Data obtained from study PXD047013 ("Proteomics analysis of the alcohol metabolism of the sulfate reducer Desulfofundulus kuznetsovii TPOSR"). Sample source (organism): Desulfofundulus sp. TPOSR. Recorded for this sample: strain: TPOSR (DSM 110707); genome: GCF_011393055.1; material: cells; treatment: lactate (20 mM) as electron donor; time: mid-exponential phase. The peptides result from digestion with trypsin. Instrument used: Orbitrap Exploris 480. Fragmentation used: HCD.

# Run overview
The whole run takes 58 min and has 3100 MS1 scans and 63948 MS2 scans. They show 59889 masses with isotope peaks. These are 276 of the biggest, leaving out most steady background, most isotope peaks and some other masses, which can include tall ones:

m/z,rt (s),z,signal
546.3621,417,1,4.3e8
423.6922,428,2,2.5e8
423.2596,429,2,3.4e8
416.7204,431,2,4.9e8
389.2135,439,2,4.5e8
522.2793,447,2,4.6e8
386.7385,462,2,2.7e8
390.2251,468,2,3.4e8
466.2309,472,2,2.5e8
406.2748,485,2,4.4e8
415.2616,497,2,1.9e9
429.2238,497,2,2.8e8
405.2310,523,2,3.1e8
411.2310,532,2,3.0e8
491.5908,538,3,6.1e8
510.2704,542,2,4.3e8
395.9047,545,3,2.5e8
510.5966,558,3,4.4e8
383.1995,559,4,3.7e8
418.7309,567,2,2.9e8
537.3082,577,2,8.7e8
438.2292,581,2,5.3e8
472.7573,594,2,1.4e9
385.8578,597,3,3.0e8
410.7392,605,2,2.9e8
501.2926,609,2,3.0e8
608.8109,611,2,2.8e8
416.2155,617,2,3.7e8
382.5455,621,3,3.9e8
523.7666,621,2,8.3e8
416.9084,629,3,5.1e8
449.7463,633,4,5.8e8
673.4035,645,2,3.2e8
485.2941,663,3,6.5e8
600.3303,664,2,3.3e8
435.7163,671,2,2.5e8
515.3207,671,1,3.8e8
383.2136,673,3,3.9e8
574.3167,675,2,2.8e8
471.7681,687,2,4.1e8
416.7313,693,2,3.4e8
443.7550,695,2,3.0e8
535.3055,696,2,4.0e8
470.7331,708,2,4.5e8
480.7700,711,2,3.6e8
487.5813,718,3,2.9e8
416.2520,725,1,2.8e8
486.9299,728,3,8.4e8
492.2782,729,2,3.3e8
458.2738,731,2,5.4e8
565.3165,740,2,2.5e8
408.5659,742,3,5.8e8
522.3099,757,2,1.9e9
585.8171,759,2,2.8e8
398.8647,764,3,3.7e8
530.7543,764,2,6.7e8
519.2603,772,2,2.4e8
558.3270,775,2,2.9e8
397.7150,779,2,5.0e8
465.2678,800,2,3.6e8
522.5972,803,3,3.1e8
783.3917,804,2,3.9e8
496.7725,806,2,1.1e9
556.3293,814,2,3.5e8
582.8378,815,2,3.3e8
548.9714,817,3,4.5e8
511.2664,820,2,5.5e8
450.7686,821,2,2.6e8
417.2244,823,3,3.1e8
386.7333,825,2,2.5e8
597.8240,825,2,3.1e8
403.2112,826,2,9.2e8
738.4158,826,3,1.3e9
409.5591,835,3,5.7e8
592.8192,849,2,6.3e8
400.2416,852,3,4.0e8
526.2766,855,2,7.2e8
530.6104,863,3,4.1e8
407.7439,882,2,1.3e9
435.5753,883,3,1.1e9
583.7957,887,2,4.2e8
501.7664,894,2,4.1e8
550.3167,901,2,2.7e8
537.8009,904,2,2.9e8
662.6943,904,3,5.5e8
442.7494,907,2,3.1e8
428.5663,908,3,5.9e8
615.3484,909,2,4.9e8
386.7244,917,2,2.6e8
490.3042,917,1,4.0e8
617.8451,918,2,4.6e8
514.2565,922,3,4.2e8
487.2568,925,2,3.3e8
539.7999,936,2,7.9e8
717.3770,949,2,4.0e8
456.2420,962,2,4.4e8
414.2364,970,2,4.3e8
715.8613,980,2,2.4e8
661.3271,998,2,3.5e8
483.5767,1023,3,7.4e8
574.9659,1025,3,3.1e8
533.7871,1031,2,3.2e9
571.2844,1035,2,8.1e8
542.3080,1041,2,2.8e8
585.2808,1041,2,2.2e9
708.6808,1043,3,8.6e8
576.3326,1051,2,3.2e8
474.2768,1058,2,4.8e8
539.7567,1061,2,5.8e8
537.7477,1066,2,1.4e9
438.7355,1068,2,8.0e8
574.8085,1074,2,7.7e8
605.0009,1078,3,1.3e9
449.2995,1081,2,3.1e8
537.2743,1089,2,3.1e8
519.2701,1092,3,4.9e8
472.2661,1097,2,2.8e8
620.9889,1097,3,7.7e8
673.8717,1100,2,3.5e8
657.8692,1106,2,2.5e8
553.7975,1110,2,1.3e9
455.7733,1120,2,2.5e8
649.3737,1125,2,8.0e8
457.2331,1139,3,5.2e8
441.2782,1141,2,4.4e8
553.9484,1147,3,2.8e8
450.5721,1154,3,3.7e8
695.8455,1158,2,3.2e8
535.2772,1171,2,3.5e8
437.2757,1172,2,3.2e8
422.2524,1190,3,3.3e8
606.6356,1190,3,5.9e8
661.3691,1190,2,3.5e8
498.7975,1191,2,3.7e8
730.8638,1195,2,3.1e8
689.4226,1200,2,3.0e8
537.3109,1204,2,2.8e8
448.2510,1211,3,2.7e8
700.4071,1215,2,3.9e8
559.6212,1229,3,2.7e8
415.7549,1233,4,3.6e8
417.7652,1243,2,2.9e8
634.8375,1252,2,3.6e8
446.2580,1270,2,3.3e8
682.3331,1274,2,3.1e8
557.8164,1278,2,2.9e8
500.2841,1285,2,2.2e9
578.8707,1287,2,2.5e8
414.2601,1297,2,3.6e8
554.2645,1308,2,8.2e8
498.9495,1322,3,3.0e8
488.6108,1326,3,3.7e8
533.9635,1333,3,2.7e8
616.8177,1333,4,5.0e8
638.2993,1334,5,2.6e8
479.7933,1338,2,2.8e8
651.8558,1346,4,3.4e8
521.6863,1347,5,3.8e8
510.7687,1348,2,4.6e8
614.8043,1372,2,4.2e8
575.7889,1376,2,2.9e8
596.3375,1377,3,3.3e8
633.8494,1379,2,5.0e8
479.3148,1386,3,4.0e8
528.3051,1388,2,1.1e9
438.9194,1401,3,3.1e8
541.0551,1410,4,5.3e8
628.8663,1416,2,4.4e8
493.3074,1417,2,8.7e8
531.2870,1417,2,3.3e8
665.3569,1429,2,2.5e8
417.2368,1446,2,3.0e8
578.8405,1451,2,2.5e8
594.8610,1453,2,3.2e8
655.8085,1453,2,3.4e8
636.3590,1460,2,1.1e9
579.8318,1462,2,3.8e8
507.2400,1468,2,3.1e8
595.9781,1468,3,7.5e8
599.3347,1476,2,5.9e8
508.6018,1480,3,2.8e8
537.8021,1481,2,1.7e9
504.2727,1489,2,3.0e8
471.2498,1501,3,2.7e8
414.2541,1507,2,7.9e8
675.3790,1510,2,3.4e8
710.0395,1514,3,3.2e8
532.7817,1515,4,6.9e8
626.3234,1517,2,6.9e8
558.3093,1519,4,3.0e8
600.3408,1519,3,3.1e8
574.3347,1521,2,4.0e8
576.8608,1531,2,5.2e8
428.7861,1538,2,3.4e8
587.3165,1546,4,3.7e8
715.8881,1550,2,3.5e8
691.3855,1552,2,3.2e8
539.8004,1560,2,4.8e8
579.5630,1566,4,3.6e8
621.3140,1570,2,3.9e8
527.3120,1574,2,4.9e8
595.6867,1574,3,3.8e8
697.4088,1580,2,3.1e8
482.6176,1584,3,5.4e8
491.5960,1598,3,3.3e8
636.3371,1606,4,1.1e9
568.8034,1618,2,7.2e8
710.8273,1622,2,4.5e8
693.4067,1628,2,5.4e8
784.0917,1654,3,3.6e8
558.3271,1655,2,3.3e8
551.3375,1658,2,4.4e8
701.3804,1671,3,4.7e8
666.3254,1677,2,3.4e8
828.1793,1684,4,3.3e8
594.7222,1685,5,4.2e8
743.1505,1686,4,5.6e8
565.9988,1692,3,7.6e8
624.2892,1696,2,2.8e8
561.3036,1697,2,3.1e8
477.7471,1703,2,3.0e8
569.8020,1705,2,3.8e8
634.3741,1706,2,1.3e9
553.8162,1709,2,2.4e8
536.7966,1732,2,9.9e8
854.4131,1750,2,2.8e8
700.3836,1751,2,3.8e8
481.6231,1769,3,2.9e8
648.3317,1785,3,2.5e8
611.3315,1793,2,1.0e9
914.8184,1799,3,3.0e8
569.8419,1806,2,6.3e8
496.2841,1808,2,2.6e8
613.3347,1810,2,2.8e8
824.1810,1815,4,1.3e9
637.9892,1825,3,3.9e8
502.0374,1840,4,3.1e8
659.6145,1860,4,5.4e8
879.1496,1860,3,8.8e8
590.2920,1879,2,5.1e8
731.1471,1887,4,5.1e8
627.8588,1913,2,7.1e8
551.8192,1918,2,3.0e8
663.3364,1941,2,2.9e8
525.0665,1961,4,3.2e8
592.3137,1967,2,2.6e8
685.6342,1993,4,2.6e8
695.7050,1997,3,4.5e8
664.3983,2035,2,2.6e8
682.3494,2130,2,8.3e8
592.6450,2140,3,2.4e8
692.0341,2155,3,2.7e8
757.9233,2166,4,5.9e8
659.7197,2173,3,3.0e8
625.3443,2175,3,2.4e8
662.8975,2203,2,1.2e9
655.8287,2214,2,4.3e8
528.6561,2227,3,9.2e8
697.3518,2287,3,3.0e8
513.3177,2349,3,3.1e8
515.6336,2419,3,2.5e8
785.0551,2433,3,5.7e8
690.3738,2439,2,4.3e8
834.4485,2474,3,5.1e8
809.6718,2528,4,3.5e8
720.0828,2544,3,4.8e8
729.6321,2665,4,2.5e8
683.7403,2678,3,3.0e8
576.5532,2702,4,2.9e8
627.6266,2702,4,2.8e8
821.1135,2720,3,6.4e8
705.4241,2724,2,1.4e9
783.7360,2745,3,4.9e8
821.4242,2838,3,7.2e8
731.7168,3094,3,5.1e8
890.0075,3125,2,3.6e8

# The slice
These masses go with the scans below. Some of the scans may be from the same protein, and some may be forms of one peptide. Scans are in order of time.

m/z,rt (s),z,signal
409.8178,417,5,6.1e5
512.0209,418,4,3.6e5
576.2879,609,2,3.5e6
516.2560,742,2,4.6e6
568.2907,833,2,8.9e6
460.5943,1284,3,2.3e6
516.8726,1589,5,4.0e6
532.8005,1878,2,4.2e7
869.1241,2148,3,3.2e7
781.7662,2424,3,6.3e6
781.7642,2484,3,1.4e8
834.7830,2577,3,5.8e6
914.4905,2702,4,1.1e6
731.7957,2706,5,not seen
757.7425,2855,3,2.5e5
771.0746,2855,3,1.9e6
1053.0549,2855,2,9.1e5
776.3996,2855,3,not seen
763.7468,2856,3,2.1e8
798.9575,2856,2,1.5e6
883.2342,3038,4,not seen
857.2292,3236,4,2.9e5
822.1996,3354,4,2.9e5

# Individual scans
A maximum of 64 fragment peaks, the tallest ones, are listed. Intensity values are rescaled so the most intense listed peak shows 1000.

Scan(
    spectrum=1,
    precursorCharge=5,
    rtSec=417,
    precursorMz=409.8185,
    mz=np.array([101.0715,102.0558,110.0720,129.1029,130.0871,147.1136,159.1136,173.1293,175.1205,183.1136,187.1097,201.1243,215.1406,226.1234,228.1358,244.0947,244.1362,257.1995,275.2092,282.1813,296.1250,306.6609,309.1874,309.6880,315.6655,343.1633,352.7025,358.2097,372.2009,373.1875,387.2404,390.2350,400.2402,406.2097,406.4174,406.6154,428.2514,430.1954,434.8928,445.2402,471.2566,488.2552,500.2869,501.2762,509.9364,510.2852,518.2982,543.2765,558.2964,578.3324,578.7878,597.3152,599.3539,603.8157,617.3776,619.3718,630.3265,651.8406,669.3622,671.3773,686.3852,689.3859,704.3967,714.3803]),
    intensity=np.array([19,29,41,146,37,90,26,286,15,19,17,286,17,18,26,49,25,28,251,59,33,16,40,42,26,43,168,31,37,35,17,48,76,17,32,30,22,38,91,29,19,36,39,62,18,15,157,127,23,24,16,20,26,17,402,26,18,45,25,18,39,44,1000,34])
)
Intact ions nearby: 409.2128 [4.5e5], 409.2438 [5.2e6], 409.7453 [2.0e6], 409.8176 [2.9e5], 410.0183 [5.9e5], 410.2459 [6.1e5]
Peak annotations: 102.0558 = E immonium; 110.0720 = H immonium; 129.1029 = y1-18; 130.0871 = y1-17; 147.1136 = y1; 201.1243 = y2-17; 244.1362 = b2; 282.1813 = internal-LPA; 306.6609 = b5-18^2+; 315.6655 = b5^2+; 372.2009 = b6^2+; 373.1875 = b3; 406.2097 = prec-18^5+; 406.4174 = prec-17^5+; 406.6154 = prec-17^5+ isotope; 434.8928 = y11^3+; 445.2402 = b11^3+; 488.2552 = b12^3+; 501.2762 = b4; 558.2964 = y14^3+; 630.3265 = b5; 651.8406 = y11^2+
Rank 1: RSEKELPARHEEVEHAK 98%

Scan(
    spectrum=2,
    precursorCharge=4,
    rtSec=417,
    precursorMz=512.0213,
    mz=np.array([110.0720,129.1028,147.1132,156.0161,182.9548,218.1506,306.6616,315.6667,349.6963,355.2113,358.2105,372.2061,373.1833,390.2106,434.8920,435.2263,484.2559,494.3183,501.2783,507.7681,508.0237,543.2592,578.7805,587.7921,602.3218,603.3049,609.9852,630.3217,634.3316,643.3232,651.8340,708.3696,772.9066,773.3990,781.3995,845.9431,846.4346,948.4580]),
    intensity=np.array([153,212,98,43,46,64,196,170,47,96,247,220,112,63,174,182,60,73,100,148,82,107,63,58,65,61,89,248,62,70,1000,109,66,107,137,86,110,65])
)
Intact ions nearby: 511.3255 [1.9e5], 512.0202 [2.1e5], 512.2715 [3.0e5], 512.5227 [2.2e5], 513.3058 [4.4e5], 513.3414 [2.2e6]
The same neutral mass as scan 1, at another charge and at about the same time. Recurring here: that scan's b3, b4, b5, b5^2+, b6^2+, y1, y11^2+ and y11^3+.
Peak annotations: 110.0720 = H immonium; 129.1028 = y1-18; 147.1132 = y1; 218.1506 = y2; 306.6616 = b5-18^2+; 315.6667 = b5^2+; 355.2113 = y3; 372.2061 = b6^2+; 373.1833 = b3; 434.8920 = y11^3+; 435.2263 = y11^3+ isotope; 484.2559 = y4; 501.2783 = b4; 507.7681 = prec-17^4+; 508.0237 = prec-17^4+ isotope; 603.3049 = y10^2+; 609.9852 = b15^3+; 630.3217 = b5; 643.3232 = y11-17^2+; 651.8340 = y11^2+; 708.3696 = y12^2+; 772.9066 = y13^2+; 781.3995 = b13^2+; 845.9431 = b14^2+
Rank 1: RSEKELPARHEEVEHAK 99%

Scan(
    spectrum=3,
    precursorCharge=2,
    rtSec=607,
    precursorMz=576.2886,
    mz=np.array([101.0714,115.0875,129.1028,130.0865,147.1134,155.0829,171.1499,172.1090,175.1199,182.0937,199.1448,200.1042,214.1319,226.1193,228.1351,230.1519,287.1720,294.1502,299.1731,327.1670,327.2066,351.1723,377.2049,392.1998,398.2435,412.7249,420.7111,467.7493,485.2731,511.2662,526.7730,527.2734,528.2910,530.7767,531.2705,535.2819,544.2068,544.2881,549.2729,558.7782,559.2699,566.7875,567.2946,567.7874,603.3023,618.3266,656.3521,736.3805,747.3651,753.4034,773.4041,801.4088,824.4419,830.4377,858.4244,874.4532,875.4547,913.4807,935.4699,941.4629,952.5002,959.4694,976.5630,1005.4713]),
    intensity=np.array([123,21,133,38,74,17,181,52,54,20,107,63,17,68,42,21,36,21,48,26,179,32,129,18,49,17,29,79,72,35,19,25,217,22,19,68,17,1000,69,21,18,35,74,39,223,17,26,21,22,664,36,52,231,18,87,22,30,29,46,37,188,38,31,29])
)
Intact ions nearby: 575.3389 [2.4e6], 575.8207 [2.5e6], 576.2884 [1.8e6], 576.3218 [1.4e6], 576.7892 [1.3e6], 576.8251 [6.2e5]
Peak annotations: 129.1028 = y1-18; 130.0865 = y1-17; 147.1134 = y1; 214.1319 = b2; 230.1519 = y2-64; 287.1720 = y3-64; 294.1502 = y2; 351.1723 = y3; 392.1998 = b9-18^2+; 420.7111 = b10-18^2+; 485.2731 = y5-64; 531.2705 = y5-18; 544.2881 = prec-64^2+; 549.2729 = y5; 603.3023 = b7; 801.4088 = b9; 830.4377 = a10; 858.4244 = b10; 874.4532 = y10-64; 941.4629 = b11-64; 1005.4713 = b11
Rank 1: GRGGAGFPTGM(ox)K 90%

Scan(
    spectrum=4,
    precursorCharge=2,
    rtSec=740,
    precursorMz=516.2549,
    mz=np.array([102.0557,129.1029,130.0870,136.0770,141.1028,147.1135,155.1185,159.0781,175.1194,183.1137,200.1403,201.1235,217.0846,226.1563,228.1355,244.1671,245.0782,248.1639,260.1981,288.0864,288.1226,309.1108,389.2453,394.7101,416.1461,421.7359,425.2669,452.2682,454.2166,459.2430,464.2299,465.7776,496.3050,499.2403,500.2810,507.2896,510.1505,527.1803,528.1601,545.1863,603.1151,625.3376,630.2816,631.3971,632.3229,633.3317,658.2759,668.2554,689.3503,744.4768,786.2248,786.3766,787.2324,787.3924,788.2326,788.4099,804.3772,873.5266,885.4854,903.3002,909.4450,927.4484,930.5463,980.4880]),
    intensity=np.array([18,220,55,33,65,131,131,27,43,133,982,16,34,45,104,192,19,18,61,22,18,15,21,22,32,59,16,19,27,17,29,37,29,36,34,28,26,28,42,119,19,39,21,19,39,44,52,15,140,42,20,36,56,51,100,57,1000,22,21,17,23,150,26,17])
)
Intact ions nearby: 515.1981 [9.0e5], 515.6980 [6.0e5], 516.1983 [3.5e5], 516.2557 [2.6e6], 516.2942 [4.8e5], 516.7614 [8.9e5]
Peak annotations: 102.0557 = E immonium; 136.0770 = Y immonium; 175.1194 = y1; 394.7101 = y6^2+; 425.2669 = y3; 496.3050 = y4; 625.3376 = y5; 788.4099 = y6
Rank 1: NEYEAHIR 65% / other 35%

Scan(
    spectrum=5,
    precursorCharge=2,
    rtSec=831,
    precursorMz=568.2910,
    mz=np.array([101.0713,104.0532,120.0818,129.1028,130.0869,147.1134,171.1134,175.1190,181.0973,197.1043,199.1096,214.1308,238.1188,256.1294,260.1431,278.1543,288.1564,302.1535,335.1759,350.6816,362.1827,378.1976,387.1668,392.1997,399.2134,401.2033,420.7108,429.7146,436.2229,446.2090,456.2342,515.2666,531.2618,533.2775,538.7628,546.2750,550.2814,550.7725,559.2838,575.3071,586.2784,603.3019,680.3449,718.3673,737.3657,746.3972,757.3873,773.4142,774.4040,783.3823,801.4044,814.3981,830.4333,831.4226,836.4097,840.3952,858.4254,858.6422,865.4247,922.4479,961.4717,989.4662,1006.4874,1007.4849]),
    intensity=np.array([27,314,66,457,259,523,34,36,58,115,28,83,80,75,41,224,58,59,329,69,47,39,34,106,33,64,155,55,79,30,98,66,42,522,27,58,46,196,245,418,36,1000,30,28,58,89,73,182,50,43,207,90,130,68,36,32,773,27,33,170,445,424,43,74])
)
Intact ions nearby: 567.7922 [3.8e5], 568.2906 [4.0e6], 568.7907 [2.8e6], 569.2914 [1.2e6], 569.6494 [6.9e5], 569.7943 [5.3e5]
Against scan 3, this peptide measures about 16.00 Da lighter. The peaks in common include that scan's b2, b7, b9, b10 and y1. Shifted by that mass: scan 3's b11 to 989.4662, y2 to 278.1543, y3 to 335.1759, y5 to 533.2775.
Peak annotations: 104.0532 = M immonium; 120.0818 = F immonium; 129.1028 = y1-18; 130.0869 = y1-17; 147.1134 = y1; 171.1134 = internal-PT-28; 181.0973 = internal-PT-18; 197.1043 = b2-17; 199.1096 = internal-PT; 214.1308 = b2; 238.1188 = internal-PTG-18; 256.1294 = internal-PTG; 260.1431 = y2-18; 278.1543 = y2; 302.1535 = b7^2+; 335.1759 = y3; 350.6816 = b8^2+; 392.1997 = b9-18^2+; 399.2134 = b5; 401.2033 = b9^2+; 420.7108 = b10-18^2+; 429.7146 = b10^2+; 436.2229 = y4; 456.2342 = b6; 515.2666 = y5-18; 531.2618 = y11-17^2+; 533.2775 = y5; 559.2838 = prec-18^2+; 575.3071 = a7; 586.2784 = b7-17; 603.3019 = b7; 680.3449 = y6; 737.3657 = y7; 801.4044 = b9; 830.4333 = a10; 858.4254 = b10; 865.4247 = y9; 922.4479 = y10; 961.4717 = a11; 989.4662 = b11
Rank 1: GRGGAGFPTGMK 99%

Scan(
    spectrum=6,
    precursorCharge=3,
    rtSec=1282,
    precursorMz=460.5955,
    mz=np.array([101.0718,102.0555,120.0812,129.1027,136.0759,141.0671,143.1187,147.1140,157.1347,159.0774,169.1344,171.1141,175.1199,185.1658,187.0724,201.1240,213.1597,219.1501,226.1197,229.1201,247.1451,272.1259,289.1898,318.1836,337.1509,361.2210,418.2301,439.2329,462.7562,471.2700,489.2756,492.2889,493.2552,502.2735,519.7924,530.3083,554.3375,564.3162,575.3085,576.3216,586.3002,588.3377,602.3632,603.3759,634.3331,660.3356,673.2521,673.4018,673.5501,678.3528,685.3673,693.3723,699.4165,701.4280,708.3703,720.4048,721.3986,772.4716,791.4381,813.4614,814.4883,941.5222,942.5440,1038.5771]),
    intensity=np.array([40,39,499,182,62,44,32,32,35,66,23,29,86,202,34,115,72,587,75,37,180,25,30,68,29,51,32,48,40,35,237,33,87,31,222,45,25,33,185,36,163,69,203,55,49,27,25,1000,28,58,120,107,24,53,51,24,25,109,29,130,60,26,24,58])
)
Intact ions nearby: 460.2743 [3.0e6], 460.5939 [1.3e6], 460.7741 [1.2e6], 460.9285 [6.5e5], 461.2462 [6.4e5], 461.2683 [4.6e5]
Peak annotations: 101.0718 = Q immonium; 102.0555 = E immonium; 120.0812 = F immonium; 136.0759 = Y immonium; 175.1199 = y1; 185.1658 = a2; 213.1597 = b2; 439.2329 = y3; 471.2700 = b8^2+; 519.7924 = y8^2+; 575.3085 = y9-18^2+; 586.3002 = y4; 685.3673 = y5; 813.4614 = y6; 941.5222 = y7; 1038.5771 = y8
Rank 1: IVEPQKVFYTR 99%

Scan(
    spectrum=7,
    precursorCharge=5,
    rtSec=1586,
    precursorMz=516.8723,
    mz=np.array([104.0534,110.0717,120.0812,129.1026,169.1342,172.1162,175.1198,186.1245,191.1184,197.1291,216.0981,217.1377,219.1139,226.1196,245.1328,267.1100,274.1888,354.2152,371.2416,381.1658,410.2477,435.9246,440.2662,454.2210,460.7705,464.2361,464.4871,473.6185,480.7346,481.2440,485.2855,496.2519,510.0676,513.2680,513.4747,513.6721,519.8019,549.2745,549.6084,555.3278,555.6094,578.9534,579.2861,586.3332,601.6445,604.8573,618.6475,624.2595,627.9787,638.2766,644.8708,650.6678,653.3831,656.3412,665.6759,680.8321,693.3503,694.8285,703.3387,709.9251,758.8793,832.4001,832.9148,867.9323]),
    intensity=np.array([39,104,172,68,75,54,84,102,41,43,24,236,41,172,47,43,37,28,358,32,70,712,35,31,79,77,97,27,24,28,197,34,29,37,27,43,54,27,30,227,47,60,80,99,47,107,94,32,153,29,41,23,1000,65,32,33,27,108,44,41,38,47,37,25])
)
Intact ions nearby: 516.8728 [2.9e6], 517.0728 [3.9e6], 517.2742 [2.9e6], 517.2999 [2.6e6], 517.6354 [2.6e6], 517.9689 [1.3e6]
Peak annotations: 110.0717 = H immonium; 120.0812 = F immonium; 169.1342 = internal-PV-28; 175.1198 = y1; 186.1245 = y3^2+; 191.1184 = internal-FA-28; 197.1291 = internal-PV; 216.0981 = internal-TN; 219.1139 = internal-FA; 267.1100 = b2; 274.1888 = y2; 354.2152 = y3-17; 371.2416 = y3; 381.1658 = b6^2+; 435.9246 = y11^3+; 480.7346 = b8^2+; 485.2855 = y4; 513.2680 = prec-18^5+; 513.4747 = prec-17^5+; 513.6721 = prec-17^5+ isotope; 578.9534 = b15^3+; 579.2861 = b15^3+ isotope; 586.3332 = y5; 624.2595 = b5; 627.9787 = b16^3+; 644.8708 = y11-17^2+; 653.3831 = y11^2+; 665.6759 = b17^3+; 694.8285 = b12^2+; 758.8793 = b13^2+; 832.4001 = b14^2+; 867.9323 = b15^2+
Rank 1: HEEVEHAKEEGIKFAFLTNPVR 99%

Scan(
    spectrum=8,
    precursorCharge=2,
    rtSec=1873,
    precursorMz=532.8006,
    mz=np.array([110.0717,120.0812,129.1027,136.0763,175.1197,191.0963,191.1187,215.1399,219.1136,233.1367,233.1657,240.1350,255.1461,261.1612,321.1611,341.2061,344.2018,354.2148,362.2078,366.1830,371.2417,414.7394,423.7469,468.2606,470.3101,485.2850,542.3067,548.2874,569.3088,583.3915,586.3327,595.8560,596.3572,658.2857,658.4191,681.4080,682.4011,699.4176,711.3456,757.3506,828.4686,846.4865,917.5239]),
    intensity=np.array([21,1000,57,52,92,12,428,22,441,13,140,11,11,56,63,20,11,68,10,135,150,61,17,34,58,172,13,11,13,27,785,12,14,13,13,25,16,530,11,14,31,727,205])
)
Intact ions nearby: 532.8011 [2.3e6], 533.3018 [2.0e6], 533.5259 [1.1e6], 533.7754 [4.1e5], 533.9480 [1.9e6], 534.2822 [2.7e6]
Against scan 7, the neutral mass is about 1515.74 Da lighter. Shared peaks include scan 7's y1, y3, y4 and y5.
Peak annotations: 120.0812 = F immonium; 175.1197 = y1; 191.1187 = a2; 215.1399 = internal-LT; 219.1136 = b2; 233.1657 = internal-FL-28; 261.1612 = internal-FL; 341.2061 = y6-18^2+; 354.2148 = y3-17; 362.2078 = internal-FLT; 366.1830 = b3; 371.2417 = y3; 414.7394 = y7-18^2+; 423.7469 = y7^2+; 468.2606 = y4-17; 485.2850 = y4; 569.3088 = y5-17; 586.3327 = y5; 681.4080 = y6-18; 699.4176 = y6; 828.4686 = y7-18; 846.4865 = y7; 917.5239 = y8
Rank 1: FAFLTNPVR 99%

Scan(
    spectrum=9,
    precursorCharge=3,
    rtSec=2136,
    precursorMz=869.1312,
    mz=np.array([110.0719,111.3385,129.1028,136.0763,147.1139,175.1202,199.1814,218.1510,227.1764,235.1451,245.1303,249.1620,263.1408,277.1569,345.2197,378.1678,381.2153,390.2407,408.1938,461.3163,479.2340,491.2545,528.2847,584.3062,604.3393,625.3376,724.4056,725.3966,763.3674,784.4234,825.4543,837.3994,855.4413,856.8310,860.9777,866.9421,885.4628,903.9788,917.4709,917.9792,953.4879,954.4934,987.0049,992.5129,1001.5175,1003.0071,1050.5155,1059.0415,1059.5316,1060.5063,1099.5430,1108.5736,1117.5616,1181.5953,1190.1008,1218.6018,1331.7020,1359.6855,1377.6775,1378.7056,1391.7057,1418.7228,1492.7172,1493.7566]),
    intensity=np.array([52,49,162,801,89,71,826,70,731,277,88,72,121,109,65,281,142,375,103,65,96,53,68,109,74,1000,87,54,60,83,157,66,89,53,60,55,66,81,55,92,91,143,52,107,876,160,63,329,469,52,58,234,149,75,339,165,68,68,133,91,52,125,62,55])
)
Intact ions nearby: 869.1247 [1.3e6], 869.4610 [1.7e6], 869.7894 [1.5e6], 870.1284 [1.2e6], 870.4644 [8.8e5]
Peak annotations: 129.1028 = y1-18; 136.0763 = Y immonium; 147.1139 = y1; 199.1814 = a2; 218.1510 = y2; 227.1764 = b2; 235.1451 = internal-YV-28; 245.1303 = internal-PF; 249.1620 = internal-LY-28; 263.1408 = internal-YV; 277.1569 = internal-LY; 378.1678 = internal-YVD; 381.2153 = y3; 390.2407 = b3; 408.1938 = internal-PFY; 479.2340 = internal-PFYA; 491.2545 = internal-LYVD; 528.2847 = y4; 584.3062 = internal-PATGEK; 604.3393 = b5; 625.3376 = y5; 724.4056 = y6; 825.4543 = y7; 866.9421 = y15^2+; 917.4709 = y16^2+; 917.9792 = y16^2+ isotope; 954.4934 = y8; 992.5129 = y18-18^2+; 1001.5175 = y18^2+; 1050.5155 = y19-17^2+; 1059.0415 = y19^2+; 1059.5316 = b10; 1099.5430 = y9-18; 1108.5736 = y20^2+; 1117.5616 = y9; 1181.5953 = y21-17^2+; 1190.1008 = y21^2+; 1218.6018 = y10; 1331.7020 = y11; 1418.7228 = y12
Rank 1: LLYVDPATGEKSLTYETVPFYAK 90%

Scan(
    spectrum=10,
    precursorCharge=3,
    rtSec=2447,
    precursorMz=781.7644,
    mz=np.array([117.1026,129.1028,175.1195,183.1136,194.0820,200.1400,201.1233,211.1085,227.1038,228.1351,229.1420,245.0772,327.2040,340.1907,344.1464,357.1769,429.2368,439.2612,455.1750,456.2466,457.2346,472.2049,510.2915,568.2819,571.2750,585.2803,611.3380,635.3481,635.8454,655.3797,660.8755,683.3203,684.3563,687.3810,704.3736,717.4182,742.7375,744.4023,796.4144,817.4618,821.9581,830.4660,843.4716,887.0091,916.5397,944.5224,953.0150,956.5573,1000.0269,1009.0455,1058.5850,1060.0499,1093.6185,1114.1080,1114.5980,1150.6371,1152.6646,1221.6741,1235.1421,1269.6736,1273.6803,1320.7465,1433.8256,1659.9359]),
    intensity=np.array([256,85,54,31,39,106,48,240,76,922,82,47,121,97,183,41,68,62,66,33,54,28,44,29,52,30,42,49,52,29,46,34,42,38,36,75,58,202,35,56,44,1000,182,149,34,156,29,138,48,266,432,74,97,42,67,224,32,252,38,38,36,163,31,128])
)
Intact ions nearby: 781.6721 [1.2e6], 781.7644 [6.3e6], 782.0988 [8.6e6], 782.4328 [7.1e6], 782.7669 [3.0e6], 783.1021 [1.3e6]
Peak annotations: 175.1195 = y1; 200.1400 = a2; 211.1085 = b2-17; 227.1038 = internal-PE; 228.1351 = b2; 245.0772 = internal-ED; 327.2040 = b3; 340.1907 = internal-IPE; 344.1464 = internal-VED; 357.1769 = internal-QVE; 456.2466 = b4; 457.2346 = internal-VEDI; 472.2049 = internal-QVED; 510.2915 = internal-PEIVA; 571.2750 = b5; 611.3380 = y12^2+; 660.8755 = y13^2+; 684.3563 = b6; 687.3810 = y6; 717.4182 = y14^2+; 744.4023 = y7; 821.9581 = y16-17^2+; 830.4660 = y16^2+; 843.4716 = y8; 887.0091 = y17^2+; 944.5224 = y18^2+; 956.5573 = y9; 1009.0455 = y19^2+; 1058.5850 = y20^2+; 1093.6185 = y10; 1150.6371 = y11; 1221.6741 = y12; 1320.7465 = y13; 1433.8256 = y14; 1659.9359 = y16
Rank 1: VQVEDIPEIVAGHLVGGQVVER 99%

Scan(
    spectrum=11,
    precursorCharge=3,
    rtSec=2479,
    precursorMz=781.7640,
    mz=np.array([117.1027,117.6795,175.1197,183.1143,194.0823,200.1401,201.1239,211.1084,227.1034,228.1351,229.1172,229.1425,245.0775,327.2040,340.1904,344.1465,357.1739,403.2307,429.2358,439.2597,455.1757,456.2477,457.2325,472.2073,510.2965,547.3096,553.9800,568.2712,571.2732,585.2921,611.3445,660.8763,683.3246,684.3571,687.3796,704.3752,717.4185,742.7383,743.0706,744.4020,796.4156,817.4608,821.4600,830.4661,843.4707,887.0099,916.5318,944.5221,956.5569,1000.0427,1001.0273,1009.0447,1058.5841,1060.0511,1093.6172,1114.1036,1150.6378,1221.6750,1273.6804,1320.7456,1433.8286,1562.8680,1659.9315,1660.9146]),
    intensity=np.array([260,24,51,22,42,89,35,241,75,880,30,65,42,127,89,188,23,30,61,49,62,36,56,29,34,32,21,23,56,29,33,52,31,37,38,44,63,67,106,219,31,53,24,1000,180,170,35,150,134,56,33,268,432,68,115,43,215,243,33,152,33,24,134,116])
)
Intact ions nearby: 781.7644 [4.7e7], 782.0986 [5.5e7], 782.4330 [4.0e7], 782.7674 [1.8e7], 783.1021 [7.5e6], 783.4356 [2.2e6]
The same precursor as scan 10. Shared peaks include that scan's y14, y14^2+, y16, y16^2+, y17^2+, y18^2+, y19^2+ and y20^2+.
Peak annotations: 175.1197 = y1; 200.1401 = a2; 201.1239 = internal-VE-28; 211.1084 = b2-17; 227.1034 = internal-PE; 228.1351 = b2; 229.1172 = internal-VE; 245.0775 = internal-ED; 327.2040 = b3; 340.1904 = internal-IPE; 344.1465 = internal-VED; 403.2307 = y3; 439.2597 = internal-PEIV; 456.2477 = b4; 457.2325 = internal-VEDI; 472.2073 = internal-QVED; 510.2965 = internal-PEIVA; 547.3096 = y10^2+; 571.2732 = b5; 611.3445 = y12^2+; 660.8763 = y13^2+; 684.3571 = b6; 687.3796 = y6; 717.4185 = y14^2+; 744.4020 = y7; 821.4600 = y16-18^2+; 830.4661 = y16^2+; 843.4707 = y8; 887.0099 = y17^2+; 944.5221 = y18^2+; 956.5569 = y9; 1000.0427 = y19-18^2+; 1009.0447 = y19^2+; 1058.5841 = y20^2+; 1093.6172 = y10; 1114.1036 = y21-17^2+; 1150.6378 = y11; 1221.6750 = y12; 1320.7456 = y13; 1433.8286 = y14; 1562.8680 = y15; 1659.9315 = y16
Rank 1: VQVEDIPEIVAGHLVGGQVVER 99%

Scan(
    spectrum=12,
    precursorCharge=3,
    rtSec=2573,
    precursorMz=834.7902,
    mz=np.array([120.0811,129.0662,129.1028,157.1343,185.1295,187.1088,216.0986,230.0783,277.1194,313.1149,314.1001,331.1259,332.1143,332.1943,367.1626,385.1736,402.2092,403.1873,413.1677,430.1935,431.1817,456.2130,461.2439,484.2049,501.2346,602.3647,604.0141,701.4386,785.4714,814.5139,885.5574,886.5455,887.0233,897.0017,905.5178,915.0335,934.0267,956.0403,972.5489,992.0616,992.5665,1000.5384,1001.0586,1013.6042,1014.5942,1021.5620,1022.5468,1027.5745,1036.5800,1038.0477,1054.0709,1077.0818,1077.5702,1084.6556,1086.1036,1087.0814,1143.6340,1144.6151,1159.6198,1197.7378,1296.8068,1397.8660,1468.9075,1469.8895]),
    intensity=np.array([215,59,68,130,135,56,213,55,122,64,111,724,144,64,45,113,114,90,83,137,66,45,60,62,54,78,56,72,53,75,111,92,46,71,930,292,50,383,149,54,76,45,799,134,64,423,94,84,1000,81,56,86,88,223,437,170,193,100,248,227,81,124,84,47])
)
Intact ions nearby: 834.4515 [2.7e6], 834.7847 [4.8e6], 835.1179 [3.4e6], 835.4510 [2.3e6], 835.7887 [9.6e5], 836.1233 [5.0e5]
Peak annotations: 120.0811 = F immonium; 157.1343 = a2; 185.1295 = b2; 456.2130 = internal-TPEQ; 461.2439 = b4; 897.0017 = y16-17^2+; 905.5178 = y16^2+; 956.0403 = y17^2+; 1021.5620 = y18^2+; 1077.0818 = y19-18^2+; 1077.5702 = y19-17^2+; 1159.6198 = y20^2+
Rank 1: ALFEMTPEQVIEEVKISGLRGR 90%
Another precursor seems to contribute: TNDVAGDGTTTATVLAQAIVREGLK/3 at m/z 834.45, with 216.0986 = b2; 331.1259 = b3; 430.1935 = b4; 501.2346 = b5; 602.3647 = y5; 701.4386 = y6; 814.5139 = y7; 885.5574 = y8; 1084.6556 = y10; 1197.7378 = y11; 1296.8068 = y12

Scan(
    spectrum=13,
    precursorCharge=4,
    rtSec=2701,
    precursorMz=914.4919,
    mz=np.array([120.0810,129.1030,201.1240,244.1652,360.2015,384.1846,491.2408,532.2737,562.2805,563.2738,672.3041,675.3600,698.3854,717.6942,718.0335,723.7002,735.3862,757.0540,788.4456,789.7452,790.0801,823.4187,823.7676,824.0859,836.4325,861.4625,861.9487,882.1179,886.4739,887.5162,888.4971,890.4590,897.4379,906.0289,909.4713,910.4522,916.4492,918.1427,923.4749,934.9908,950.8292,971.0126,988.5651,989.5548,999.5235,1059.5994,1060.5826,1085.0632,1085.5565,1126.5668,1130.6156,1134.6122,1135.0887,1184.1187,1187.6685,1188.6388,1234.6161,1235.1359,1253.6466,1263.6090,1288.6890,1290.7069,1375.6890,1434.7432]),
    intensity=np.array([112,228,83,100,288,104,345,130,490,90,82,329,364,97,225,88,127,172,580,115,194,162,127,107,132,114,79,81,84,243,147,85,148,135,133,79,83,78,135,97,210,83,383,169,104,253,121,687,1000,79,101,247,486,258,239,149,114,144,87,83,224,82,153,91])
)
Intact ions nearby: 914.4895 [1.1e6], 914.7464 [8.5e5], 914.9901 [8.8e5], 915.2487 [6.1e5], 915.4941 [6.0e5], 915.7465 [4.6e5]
Peak annotations: 120.0810 = F immonium; 201.1240 = internal-VT; 360.2015 = y4; 384.1846 = internal-PQTG; 491.2408 = y5; 532.2737 = b11-18^2+; 562.2805 = y6; 675.3600 = y7; 698.3854 = b7; 723.7002 = b23^3+; 788.4456 = y8; 789.7452 = b25^3+; 790.0801 = b25^3+ isotope; 823.4187 = b26^3+; 861.4625 = b18^2+; 887.5162 = y9; 923.4749 = b30^3+; 934.9908 = b19^2+; 988.5651 = y10; 1059.5994 = y11; 1085.0632 = b23^2+; 1085.5565 = y24-17^2+; 1130.6156 = y12; 1134.6122 = b12-18; 1184.1187 = b25^2+; 1187.6685 = y13; 1253.6466 = b13; 1288.6890 = y14; 1375.6890 = b30-18^2+
Rank 1: KGNIVADPQTGATSKPGVFAGGDVVTGAATVILAMGAGR 90%

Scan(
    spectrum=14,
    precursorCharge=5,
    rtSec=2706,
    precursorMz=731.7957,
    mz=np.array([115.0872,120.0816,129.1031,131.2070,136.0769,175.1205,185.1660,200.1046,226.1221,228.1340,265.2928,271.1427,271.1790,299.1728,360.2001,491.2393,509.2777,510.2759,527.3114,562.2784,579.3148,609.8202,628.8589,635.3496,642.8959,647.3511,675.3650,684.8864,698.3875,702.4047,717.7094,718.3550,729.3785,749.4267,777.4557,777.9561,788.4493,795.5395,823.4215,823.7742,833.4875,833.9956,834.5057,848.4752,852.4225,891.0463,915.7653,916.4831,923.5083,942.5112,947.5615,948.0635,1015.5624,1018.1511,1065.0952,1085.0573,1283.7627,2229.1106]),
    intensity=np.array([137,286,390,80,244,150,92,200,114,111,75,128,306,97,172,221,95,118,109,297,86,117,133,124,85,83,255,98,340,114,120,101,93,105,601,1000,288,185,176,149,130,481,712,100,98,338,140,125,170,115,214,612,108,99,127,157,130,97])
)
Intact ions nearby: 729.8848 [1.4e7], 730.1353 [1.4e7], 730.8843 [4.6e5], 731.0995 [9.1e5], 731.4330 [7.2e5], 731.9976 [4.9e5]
The same neutral mass as scan 13, at another charge and at about the same time. Shared peaks include that scan's b7, b23^2+, b26^3+, y4, y5, y6, y7 and y8.
Peak annotations: 120.0816 = F immonium; 175.1205 = y1; 200.1046 = internal-GAA; 360.2001 = y4; 491.2393 = y5; 562.2784 = y6; 647.3511 = b20^3+; 675.3650 = y7; 698.3875 = b7; 788.4493 = y8; 823.4215 = b26^3+; 923.5083 = b9; 1085.0573 = b23^2+
Rank 1: KGNIVADPQTGATSKPGVFAGGDVVTGAATVILAMGAGR 90%

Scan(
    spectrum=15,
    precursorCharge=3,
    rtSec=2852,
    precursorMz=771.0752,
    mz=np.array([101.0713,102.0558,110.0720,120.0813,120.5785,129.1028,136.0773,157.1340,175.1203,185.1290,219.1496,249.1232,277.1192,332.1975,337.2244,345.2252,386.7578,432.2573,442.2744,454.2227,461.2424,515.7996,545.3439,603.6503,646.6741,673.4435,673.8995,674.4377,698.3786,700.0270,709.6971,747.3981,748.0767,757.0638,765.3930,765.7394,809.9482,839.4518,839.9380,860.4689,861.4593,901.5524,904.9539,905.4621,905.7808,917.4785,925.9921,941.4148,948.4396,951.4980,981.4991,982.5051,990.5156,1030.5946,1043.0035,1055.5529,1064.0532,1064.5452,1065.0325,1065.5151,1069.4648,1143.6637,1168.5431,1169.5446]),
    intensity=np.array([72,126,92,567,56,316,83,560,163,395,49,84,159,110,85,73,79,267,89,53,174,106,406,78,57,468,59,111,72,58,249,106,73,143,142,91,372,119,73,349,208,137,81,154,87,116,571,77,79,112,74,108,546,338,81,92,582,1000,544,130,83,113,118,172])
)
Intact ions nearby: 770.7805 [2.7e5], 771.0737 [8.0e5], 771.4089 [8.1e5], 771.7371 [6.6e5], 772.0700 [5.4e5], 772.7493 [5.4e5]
Against scan 12, this peptide measures about 191.14 Da lighter. The peaks in common include that scan's b2 and b4. Moved by the same mass, divided by the ion's charge: scan 12's y16^2+ to 809.9482 (y14^2+ here), y17^2+ to 860.4689 (y15^2+ here), y18^2+ to 925.9921 (y16^2+ here), y20^2+ to 1064.0532 (y18^2+ here).
Peak annotations: 101.0713 = Q immonium; 102.0558 = E immonium; 120.0813 = F immonium; 157.1340 = a2; 175.1203 = y1; 185.1290 = b2; 249.1232 = internal-FE-28; 277.1192 = internal-FE; 332.1975 = b3; 337.2244 = y6^2+; 345.2252 = y3; 386.7578 = y7^2+; 432.2573 = y4; 442.2744 = y8-18^2+; 461.2424 = b4; 515.7996 = y9^2+; 545.3439 = y5; 673.4435 = y6; 709.6971 = y18^3+; 747.3981 = y19^3+; 765.3930 = prec-17^3+; 809.9482 = y14^2+; 860.4689 = y15^2+; 901.5524 = y8; 917.4785 = y16-17^2+; 925.9921 = y16^2+; 941.4148 = b8; 981.4991 = y17-18^2+; 990.5156 = y17^2+; 1030.5946 = y9; 1055.5529 = y18-17^2+; 1064.0532 = y18^2+; 1069.4648 = b9; 1143.6637 = y10; 1168.5431 = b10
Rank 1: ALFEMTPEQVIEEVKISGLR, carrying a sodium ion in place of a proton (+21.982 Da) at an undetermined site 90%

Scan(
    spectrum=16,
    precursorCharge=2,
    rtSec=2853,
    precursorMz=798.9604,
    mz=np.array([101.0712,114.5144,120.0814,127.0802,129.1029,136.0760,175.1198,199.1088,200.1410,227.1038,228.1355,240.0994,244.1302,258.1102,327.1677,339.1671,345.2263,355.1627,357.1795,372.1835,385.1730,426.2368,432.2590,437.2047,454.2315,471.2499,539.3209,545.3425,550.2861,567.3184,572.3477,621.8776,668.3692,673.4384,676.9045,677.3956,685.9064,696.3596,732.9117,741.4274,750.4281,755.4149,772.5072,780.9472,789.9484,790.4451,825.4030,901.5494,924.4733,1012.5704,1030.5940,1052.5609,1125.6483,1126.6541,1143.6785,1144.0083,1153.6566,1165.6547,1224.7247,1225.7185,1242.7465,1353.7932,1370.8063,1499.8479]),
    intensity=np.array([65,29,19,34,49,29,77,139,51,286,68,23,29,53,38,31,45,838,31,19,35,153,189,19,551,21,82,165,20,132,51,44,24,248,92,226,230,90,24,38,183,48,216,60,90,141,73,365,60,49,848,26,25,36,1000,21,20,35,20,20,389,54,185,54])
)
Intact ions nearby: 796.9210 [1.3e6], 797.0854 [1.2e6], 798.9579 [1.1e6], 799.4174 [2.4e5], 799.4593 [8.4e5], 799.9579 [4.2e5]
Against scan 15, the neutral mass is about 714.30 Da lighter. The two peak together, so the shorter may have broken off the longer in the ion source. The peaks in common include scan 15's y1, y3, y4, y5, y6, y8, y9 and y10. Shifted by that mass: scan 15's b9 to 355.1627 (b3 here).
Peak annotations: 101.0712 = Q immonium; 175.1198 = y1; 199.1088 = a2; 200.1410 = internal-QV-28; 227.1038 = b2; 228.1355 = internal-QV; 240.0994 = internal-EQ-18; 258.1102 = internal-EQ; 327.1677 = a3; 339.1671 = internal-EQV-18; 345.2263 = y3; 355.1627 = b3; 357.1795 = internal-EQV; 426.2368 = a4; 432.2590 = y4; 437.2047 = b4-17; 454.2315 = b4; 471.2499 = internal-VIEE; 539.3209 = a5; 545.3425 = y5; 550.2861 = b5-17; 567.3184 = b5; 572.3477 = y10^2+; 621.8776 = y11^2+; 668.3692 = a6; 673.4384 = y6; 676.9045 = y12-18^2+; 677.3956 = y12-17^2+; 685.9064 = y12^2+; 696.3596 = b6; 741.4274 = y13-18^2+; 750.4281 = y13^2+; 772.5072 = y7; 789.9484 = prec-18^2+; 790.4451 = prec-17^2+; 825.4030 = b7; 901.5494 = y8; 924.4733 = b8; 1030.5940 = y9; 1052.5609 = b9; 1126.6541 = y10-17; 1143.6785 = y10; 1165.6547 = b10; 1225.7185 = y11-17; 1242.7465 = y11; 1370.8063 = y12; 1499.8479 = y13
Rank 1: PEQVIEEVKISGLR 90%

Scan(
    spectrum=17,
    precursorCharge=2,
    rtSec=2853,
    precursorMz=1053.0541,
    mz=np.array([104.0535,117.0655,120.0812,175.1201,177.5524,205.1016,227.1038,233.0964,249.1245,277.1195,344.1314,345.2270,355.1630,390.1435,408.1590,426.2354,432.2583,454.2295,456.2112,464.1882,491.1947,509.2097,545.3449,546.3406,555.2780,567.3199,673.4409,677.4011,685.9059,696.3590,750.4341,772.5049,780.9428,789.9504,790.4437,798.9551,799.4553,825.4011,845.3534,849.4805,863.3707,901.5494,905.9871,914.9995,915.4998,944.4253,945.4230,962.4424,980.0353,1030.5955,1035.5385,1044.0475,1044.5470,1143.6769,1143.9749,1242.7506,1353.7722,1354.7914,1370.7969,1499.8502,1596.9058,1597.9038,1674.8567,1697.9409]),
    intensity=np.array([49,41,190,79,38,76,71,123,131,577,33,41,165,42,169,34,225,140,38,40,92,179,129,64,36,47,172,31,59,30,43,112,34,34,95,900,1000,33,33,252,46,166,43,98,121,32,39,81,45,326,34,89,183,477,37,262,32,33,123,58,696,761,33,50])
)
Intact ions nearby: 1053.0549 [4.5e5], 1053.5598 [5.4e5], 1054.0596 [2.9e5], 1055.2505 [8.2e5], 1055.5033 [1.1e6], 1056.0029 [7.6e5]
Against scan 16, the neutral mass is about 508.19 Da heavier. The two peak together, so the shorter may have broken off the longer in the ion source. Shared peaks include scan 16's y8, y9, y10, y11, y12, y12^2+, y13 and y13^2+.
Peak annotations: 104.0535 = M immonium; 120.0812 = F immonium; 175.1201 = y1; 205.1016 = internal-MT-28; 227.1038 = internal-PE; 233.0964 = internal-MT; 249.1245 = a2; 277.1195 = b2; 345.2270 = y3; 355.1630 = internal-PEQ; 408.1590 = b3; 432.2583 = y4; 454.2295 = internal-PEQV; 456.2112 = internal-TPEQ; 491.1947 = b4-18; 509.2097 = b4; 545.3449 = y5; 567.3199 = internal-PEQVI; 673.4409 = y6; 677.4011 = y12-17^2+; 685.9059 = y12^2+; 696.3590 = internal-PEQVIE; 750.4341 = y13^2+; 772.5049 = y7; 789.9504 = y14-18^2+; 790.4437 = y14-17^2+; 798.9551 = y14^2+; 799.4553 = y14^2+ isotope; 845.3534 = b7-18; 849.4805 = y15^2+; 863.3707 = b7; 901.5494 = y8; 905.9871 = y16-18^2+; 914.9995 = y16^2+; 915.4998 = y16^2+ isotope; 944.4253 = b8-18; 962.4424 = b8; 1030.5955 = y9; 1044.0475 = prec-18^2+; 1044.5470 = prec-17^2+; 1143.6769 = y10; 1242.7506 = y11; 1353.7722 = y12-17; 1370.7969 = y12; 1499.8502 = y13; 1596.9058 = y14; 1597.9038 = y14 isotope; 1697.9409 = y15
Rank 1: FEMTPEQVIEEVKISGLR 99%

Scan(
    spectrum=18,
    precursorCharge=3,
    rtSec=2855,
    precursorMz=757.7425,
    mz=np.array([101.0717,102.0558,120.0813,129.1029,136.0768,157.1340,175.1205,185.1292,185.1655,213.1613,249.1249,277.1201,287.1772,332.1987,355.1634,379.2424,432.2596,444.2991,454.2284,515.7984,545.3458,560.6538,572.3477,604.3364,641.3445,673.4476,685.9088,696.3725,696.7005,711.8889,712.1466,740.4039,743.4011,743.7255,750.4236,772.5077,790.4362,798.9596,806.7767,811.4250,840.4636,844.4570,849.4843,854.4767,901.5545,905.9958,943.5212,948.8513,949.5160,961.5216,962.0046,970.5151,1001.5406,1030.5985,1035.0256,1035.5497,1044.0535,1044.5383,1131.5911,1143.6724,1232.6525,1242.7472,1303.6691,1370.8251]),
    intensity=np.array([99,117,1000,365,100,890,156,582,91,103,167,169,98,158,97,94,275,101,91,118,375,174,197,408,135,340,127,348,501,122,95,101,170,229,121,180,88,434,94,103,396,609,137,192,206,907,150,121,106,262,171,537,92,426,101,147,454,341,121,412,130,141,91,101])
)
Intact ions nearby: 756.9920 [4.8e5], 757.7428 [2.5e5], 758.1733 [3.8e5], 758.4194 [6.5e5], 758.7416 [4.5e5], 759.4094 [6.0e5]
Against scan 15, this peptide measures about 40.00 Da lighter. The peaks in common include that scan's y1, y4, y5, y6, y8, y9, y9^2+ and y10. Shifted by that mass, divided by the ion's charge: that scan's y15^2+ to 840.4636, y16^2+ to 905.9958, y17^2+ to 970.5151, y18^2+ to 1044.0535, y18^3+ to 696.3725.
Peak annotations: 101.0717 = Q immonium; 102.0558 = E immonium; 120.0813 = F immonium; 157.1340 = a2; 175.1205 = y1; 185.1292 = b2; 185.1655 = internal-VI-28; 213.1613 = internal-VI; 249.1249 = internal-FE-28; 277.1201 = internal-FE; 332.1987 = b3; 355.1634 = internal-PEQ; 432.2596 = y4; 515.7984 = y9^2+; 545.3458 = y5; 572.3477 = y10^2+; 673.4476 = y6; 685.9088 = y12^2+; 696.3725 = y18^3+; 696.7005 = y18^3+ isotope; 750.4236 = y13^2+; 772.5077 = y7; 790.4362 = y14-17^2+; 798.9596 = y14^2+; 840.4636 = y15^2+; 901.5545 = y8; 905.9958 = y16^2+; 961.5216 = y17-18^2+; 962.0046 = y17-17^2+; 970.5151 = y17^2+; 1030.5985 = y9; 1035.5497 = y18-17^2+; 1044.0535 = y18^2+; 1143.6724 = y10; 1242.7472 = y11; 1370.8251 = y12
Rank 1: ALFEMT(-h2o)PEQVIEEVKISGLR 85% / other 15%

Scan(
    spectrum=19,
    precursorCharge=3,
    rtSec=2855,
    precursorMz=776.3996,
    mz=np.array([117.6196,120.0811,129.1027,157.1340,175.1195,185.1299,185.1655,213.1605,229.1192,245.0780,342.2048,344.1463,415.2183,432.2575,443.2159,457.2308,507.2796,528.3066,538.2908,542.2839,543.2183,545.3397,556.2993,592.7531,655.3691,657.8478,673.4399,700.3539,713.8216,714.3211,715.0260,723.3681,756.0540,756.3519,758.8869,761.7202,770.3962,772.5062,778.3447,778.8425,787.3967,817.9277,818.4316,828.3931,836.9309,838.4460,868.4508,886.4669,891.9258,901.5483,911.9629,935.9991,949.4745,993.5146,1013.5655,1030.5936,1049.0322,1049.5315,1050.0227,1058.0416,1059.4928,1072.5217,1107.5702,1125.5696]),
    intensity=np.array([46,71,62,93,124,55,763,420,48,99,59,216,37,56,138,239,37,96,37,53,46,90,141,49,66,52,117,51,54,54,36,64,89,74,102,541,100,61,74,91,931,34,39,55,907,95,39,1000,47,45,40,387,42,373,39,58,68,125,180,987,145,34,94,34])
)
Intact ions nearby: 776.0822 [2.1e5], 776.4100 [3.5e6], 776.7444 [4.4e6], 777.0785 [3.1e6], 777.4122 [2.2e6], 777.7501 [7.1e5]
Peak annotations: 120.0811 = F immonium; 157.1340 = a2; 175.1195 = y1; 185.1299 = b2; 432.2575 = y4; 545.3397 = y5; 673.4399 = y6; 715.0260 = y18^3+; 770.3962 = prec-18^3+; 772.5062 = y7; 817.9277 = y14^2+; 818.4316 = y14^2+ isotope; 868.4508 = y15^2+; 891.9258 = b15^2+; 901.5483 = y8; 1013.5655 = y9-17; 1030.5936 = y9
Rank 1: ALFEMTPEQVIEEVKISGLR with a potassium ion in place of a proton (+37.956 Da) (unlocalised) 40% / other 60%

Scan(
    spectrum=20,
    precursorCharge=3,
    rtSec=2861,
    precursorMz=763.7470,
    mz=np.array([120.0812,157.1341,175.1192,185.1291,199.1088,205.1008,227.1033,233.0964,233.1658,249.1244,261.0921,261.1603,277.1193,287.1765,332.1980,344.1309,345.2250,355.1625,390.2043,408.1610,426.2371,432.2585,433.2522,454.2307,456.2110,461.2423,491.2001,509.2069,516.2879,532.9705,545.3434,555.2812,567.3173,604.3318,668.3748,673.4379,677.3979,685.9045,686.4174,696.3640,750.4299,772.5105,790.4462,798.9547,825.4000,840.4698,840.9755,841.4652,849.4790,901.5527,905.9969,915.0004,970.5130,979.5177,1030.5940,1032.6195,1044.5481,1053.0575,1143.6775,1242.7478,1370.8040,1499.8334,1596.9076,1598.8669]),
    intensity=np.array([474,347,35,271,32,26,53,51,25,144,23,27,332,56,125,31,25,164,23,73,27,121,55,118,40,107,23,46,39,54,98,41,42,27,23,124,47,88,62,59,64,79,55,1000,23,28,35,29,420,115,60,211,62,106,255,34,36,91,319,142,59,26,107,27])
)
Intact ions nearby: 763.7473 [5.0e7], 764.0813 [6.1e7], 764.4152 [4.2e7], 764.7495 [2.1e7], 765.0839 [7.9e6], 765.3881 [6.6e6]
Relative to scan 18, the neutral mass is about 18.01 Da heavier. Recurring here: that scan's y8, y9, y10, y11, y12, y12^2+, y13^2+ and y14^2+. Shifted by that mass, divided by the ion's charge: that scan's y15^2+ to 849.4790, y16^2+ to 915.0004, y17^2+ to 979.5177, y18^2+ to 1053.0575.
Peak annotations: 120.0812 = F immonium; 157.1341 = a2; 175.1192 = y1; 185.1291 = b2; 199.1088 = internal-TP; 205.1008 = internal-MT-28; 227.1033 = internal-PE; 233.0964 = internal-MT; 233.1658 = internal-LF-28; 249.1244 = internal-FE-28; 261.0921 = internal-EM; 261.1603 = internal-LF; 277.1193 = internal-FE; 332.1980 = b3; 345.2250 = y3; 355.1625 = internal-PEQ; 390.2043 = internal-LFE; 408.1610 = internal-FEM; 432.2585 = y4; 454.2307 = internal-PEQV; 456.2110 = internal-TPEQ; 461.2423 = b4; 509.2069 = internal-FEMT; 545.3434 = y5; 567.3173 = internal-PEQVI; 673.4379 = y6; 677.3979 = y12-17^2+; 685.9045 = y12^2+; 696.3640 = internal-PEQVIE; 750.4299 = y13^2+; 772.5105 = y7; 790.4462 = y14-17^2+; 798.9547 = y14^2+; 840.4698 = y15-18^2+; 840.9755 = y15-17^2+; 849.4790 = y15^2+; 901.5527 = y8; 905.9969 = y16-18^2+; 915.0004 = y16^2+; 970.5130 = y17-18^2+; 979.5177 = y17^2+; 1030.5940 = y9; 1044.5481 = y18-17^2+; 1053.0575 = y18^2+; 1143.6775 = y10; 1242.7478 = y11; 1370.8040 = y12; 1499.8334 = y13; 1596.9076 = y14
Rank 1: ALFEMTPEQVIEEVKISGLR 99%

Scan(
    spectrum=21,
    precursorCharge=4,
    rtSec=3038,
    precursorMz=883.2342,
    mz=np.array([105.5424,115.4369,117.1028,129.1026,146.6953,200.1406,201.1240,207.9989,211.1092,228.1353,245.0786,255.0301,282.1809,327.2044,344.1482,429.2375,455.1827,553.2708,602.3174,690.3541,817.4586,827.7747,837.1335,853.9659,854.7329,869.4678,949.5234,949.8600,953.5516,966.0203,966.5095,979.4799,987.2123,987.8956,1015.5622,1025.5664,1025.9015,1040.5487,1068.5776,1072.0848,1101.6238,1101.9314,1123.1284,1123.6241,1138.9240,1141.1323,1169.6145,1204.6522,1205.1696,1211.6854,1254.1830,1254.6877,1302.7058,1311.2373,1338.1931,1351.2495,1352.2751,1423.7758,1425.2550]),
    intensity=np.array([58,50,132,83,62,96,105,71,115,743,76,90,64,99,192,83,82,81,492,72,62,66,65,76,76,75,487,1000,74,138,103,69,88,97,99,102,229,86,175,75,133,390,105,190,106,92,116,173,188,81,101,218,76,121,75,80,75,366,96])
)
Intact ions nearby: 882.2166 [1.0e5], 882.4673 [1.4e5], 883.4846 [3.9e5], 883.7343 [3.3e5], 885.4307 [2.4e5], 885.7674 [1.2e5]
Against scan 10, the neutral mass is about 1186.64 Da heavier. Recurring here: that scan's b2 and b3. Moved by the same mass, divided by the ion's charge: scan 10's y12^2+ to 1204.6522 (y23^2+ here), y13^2+ to 1254.1830 (y24^2+ here), y16^2+ to 1423.7758 (y27^2+ here).
Peak annotations: 129.1026 = y1-18; 200.1406 = a2; 211.1092 = b2-17; 228.1353 = b2; 327.2044 = b3; 344.1482 = internal-VED; 553.2708 = b5-18; 602.3174 = y6; 949.5234 = y27^3+; 949.8600 = y27^3+ isotope; 966.0203 = y18^2+; 979.4799 = y9; 987.2123 = y28^3+; 1015.5622 = y19^2+; 1025.5664 = y29^3+; 1025.9015 = y29^3+ isotope; 1068.5776 = y30^3+; 1072.0848 = y20^2+; 1204.6522 = y23^2+; 1254.1830 = y24^2+; 1254.6877 = y24^2+ isotope; 1423.7758 = y27^2+
Rank 1: VQVEDIPEIVAGHLVGGQVVERLLYVDPATGEK 90%

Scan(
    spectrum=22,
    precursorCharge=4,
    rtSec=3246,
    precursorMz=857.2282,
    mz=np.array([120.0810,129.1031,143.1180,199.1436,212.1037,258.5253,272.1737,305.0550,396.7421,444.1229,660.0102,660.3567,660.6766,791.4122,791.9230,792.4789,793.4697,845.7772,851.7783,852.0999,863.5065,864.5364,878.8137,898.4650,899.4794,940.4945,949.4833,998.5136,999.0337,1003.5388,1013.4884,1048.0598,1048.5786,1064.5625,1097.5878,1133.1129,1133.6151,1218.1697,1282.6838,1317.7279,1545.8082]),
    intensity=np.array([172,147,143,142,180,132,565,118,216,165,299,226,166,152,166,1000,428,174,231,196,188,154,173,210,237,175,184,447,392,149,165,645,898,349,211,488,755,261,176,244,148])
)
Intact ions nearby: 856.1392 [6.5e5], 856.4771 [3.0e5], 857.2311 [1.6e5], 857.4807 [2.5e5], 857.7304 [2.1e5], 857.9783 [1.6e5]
Peak annotations: 120.0810 = F immonium; 199.1436 = internal-VV; 212.1037 = internal-PN; 272.1737 = y2; 396.7421 = y7^2+; 791.4122 = b14^2+; 792.4789 = y7; 863.5065 = y8; 878.8137 = b25^3+; 898.4650 = b16^2+; 998.5136 = b18^2+; 1048.0598 = b19^2+; 1048.5786 = y10; 1097.5878 = b20^2+; 1133.1129 = b21^2+; 1133.6151 = b21^2+ isotope; 1218.1697 = b23^2+; 1317.7279 = b25^2+
Rank 1: RRPVPIPGSEFVMDVDTVVVAIGQAPNPLVPR 90%

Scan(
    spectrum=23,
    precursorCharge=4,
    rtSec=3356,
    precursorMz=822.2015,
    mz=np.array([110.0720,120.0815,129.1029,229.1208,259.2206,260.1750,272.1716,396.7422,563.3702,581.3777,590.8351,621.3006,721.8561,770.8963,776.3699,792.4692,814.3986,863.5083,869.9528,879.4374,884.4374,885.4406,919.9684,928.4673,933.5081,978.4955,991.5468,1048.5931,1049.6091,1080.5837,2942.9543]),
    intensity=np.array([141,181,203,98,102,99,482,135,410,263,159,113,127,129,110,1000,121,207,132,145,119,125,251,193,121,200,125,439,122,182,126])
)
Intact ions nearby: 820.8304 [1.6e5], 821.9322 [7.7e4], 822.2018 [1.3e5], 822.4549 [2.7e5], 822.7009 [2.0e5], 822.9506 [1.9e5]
Against scan 22, the neutral mass is about 140.11 Da lighter. The peaks in common include that scan's y2, y7, y7^2+, y8 and y10. Shifted by that mass, divided by the ion's charge: scan 22's b18^2+ to 928.4673 (b17^2+ here).
Peak annotations: 120.0815 = F immonium; 272.1716 = y2; 396.7422 = y7^2+; 563.3702 = b5; 581.3777 = y5; 770.8963 = b14^2+; 792.4692 = y7; 863.5083 = y8; 919.9684 = b17-17^2+; 928.4673 = b17^2+; 933.5081 = b9; 1048.5931 = y10; 1080.5837 = b10
Rank 1: RPVPIPGSEFVM(ox)DVDTVVVAIGQAPNPLVPR 90%

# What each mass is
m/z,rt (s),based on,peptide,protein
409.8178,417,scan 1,RSEKELPARHEEVEHAK,Glutamate synthase (NADPH/NADH) small chain (A0A1M6I5E3)
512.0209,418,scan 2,RSEKELPARHEEVEHAK,Glutamate synthase (NADPH/NADH) small chain (A0A1M6I5E3)
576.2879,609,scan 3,GRGGAGFPTGM(ox)K,NADH-quinone oxidoreductase subunit F (A0A1M6LVU7)
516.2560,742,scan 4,NEYEAHIR (uncertain),"a variant or close relative of NADH-quinone oxidoreductase subunit F (A0A1M6LVU7), if the peptide is right"
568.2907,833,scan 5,GRGGAGFPTGMK,NADH-quinone oxidoreductase subunit F (A0A1M6LVU7)
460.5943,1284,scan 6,IVEPQKVFYTR,a variant or close relative of NADH-quinone oxidoreductase subunit F (A0A1M6LVU7)
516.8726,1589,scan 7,HEEVEHAKEEGIKFAFLTNPVR,Glutamate synthase (NADPH/NADH) small chain (A0A1M6I5E3)
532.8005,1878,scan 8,FAFLTNPVR,Glutamate synthase (NADPH/NADH) small chain (A0A1M6I5E3)
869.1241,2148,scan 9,LLYVDPATGEKSLTYETVPFYAK,NADH-quinone oxidoreductase subunit F (A0A1M6LVU7)
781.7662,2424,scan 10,VQVEDIPEIVAGHLVGGQVVER,NADH-quinone oxidoreductase subunit F (A0A1M6LVU7)
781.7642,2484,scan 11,VQVEDIPEIVAGHLVGGQVVER,NADH-quinone oxidoreductase subunit F (A0A1M6LVU7)
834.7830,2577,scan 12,ALFEMTPEQVIEEVKISGLRGR,NADH-quinone oxidoreductase subunit F (A0A1M6LVU7)
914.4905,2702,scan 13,KGNIVADPQTGATSKPGVFAGGDVVTGAATVILAMGAGR,Glutamate synthase (NADPH/NADH) small chain (A0A1M6I5E3)
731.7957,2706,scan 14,KGNIVADPQTGATSKPGVFAGGDVVTGAATVILAMGAGR,Glutamate synthase (NADPH/NADH) small chain (A0A1M6I5E3)
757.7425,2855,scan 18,ALFEMT(-h2o)PEQVIEEVKISGLR,NADH-quinone oxidoreductase subunit F (A0A1M6LVU7)
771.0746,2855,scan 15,ALFEMTPEQVIEEVKISGLR with a sodium ion in place of a proton (+21.982 Da); the site is not settled,NADH-quinone oxidoreductase subunit F (A0A1M6LVU7)
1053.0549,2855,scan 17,FEMTPEQVIEEVKISGLR,NADH-quinone oxidoreductase subunit F (A0A1M6LVU7)
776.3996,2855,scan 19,"ALFEMTPEQVIEEVKISGLR plus a potassium ion in place of a proton (+37.956 Da), site not determined (only a guess)","NADH-quinone oxidoreductase subunit F (A0A1M6LVU7), if the peptide is right"
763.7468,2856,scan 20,ALFEMTPEQVIEEVKISGLR,NADH-quinone oxidoreductase subunit F (A0A1M6LVU7)
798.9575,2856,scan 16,PEQVIEEVKISGLR,NADH-quinone oxidoreductase subunit F (A0A1M6LVU7)
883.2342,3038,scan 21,VQVEDIPEIVAGHLVGGQVVERLLYVDPATGEK,NADH-quinone oxidoreductase subunit F (A0A1M6LVU7)
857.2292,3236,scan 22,RRPVPIPGSEFVMDVDTVVVAIGQAPNPLVPR,Glutamate synthase (NADPH/NADH) small chain (A0A1M6I5E3)
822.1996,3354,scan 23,RPVPIPGSEFVM(ox)DVDTVVVAIGQAPNPLVPR,Glutamate synthase (NADPH/NADH) small chain (A0A1M6I5E3)

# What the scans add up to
- Scans 1, 2, 7, 8, 13, 14, 22 and 23: 6 peptides of Glutamate synthase (NADPH/NADH) small chain (SAMN02745219_02206, A0A1M6I5E3, Desulfofundulus thermosubterraneus). These scans cover residues 317-347, 375-406 and 416-454 of its 469 residues.
- Scans 3, 5, 6, 9, 10, 11, 12, 15, 16, 17, 18, 20 and 21: 9 peptides of NADH-quinone oxidoreductase subunit F (SAMN02745219_03254, A0A1M6LVU7, Desulfofundulus thermosubterraneus) or of its close relatives. Scans 4 and 19 may belong here too.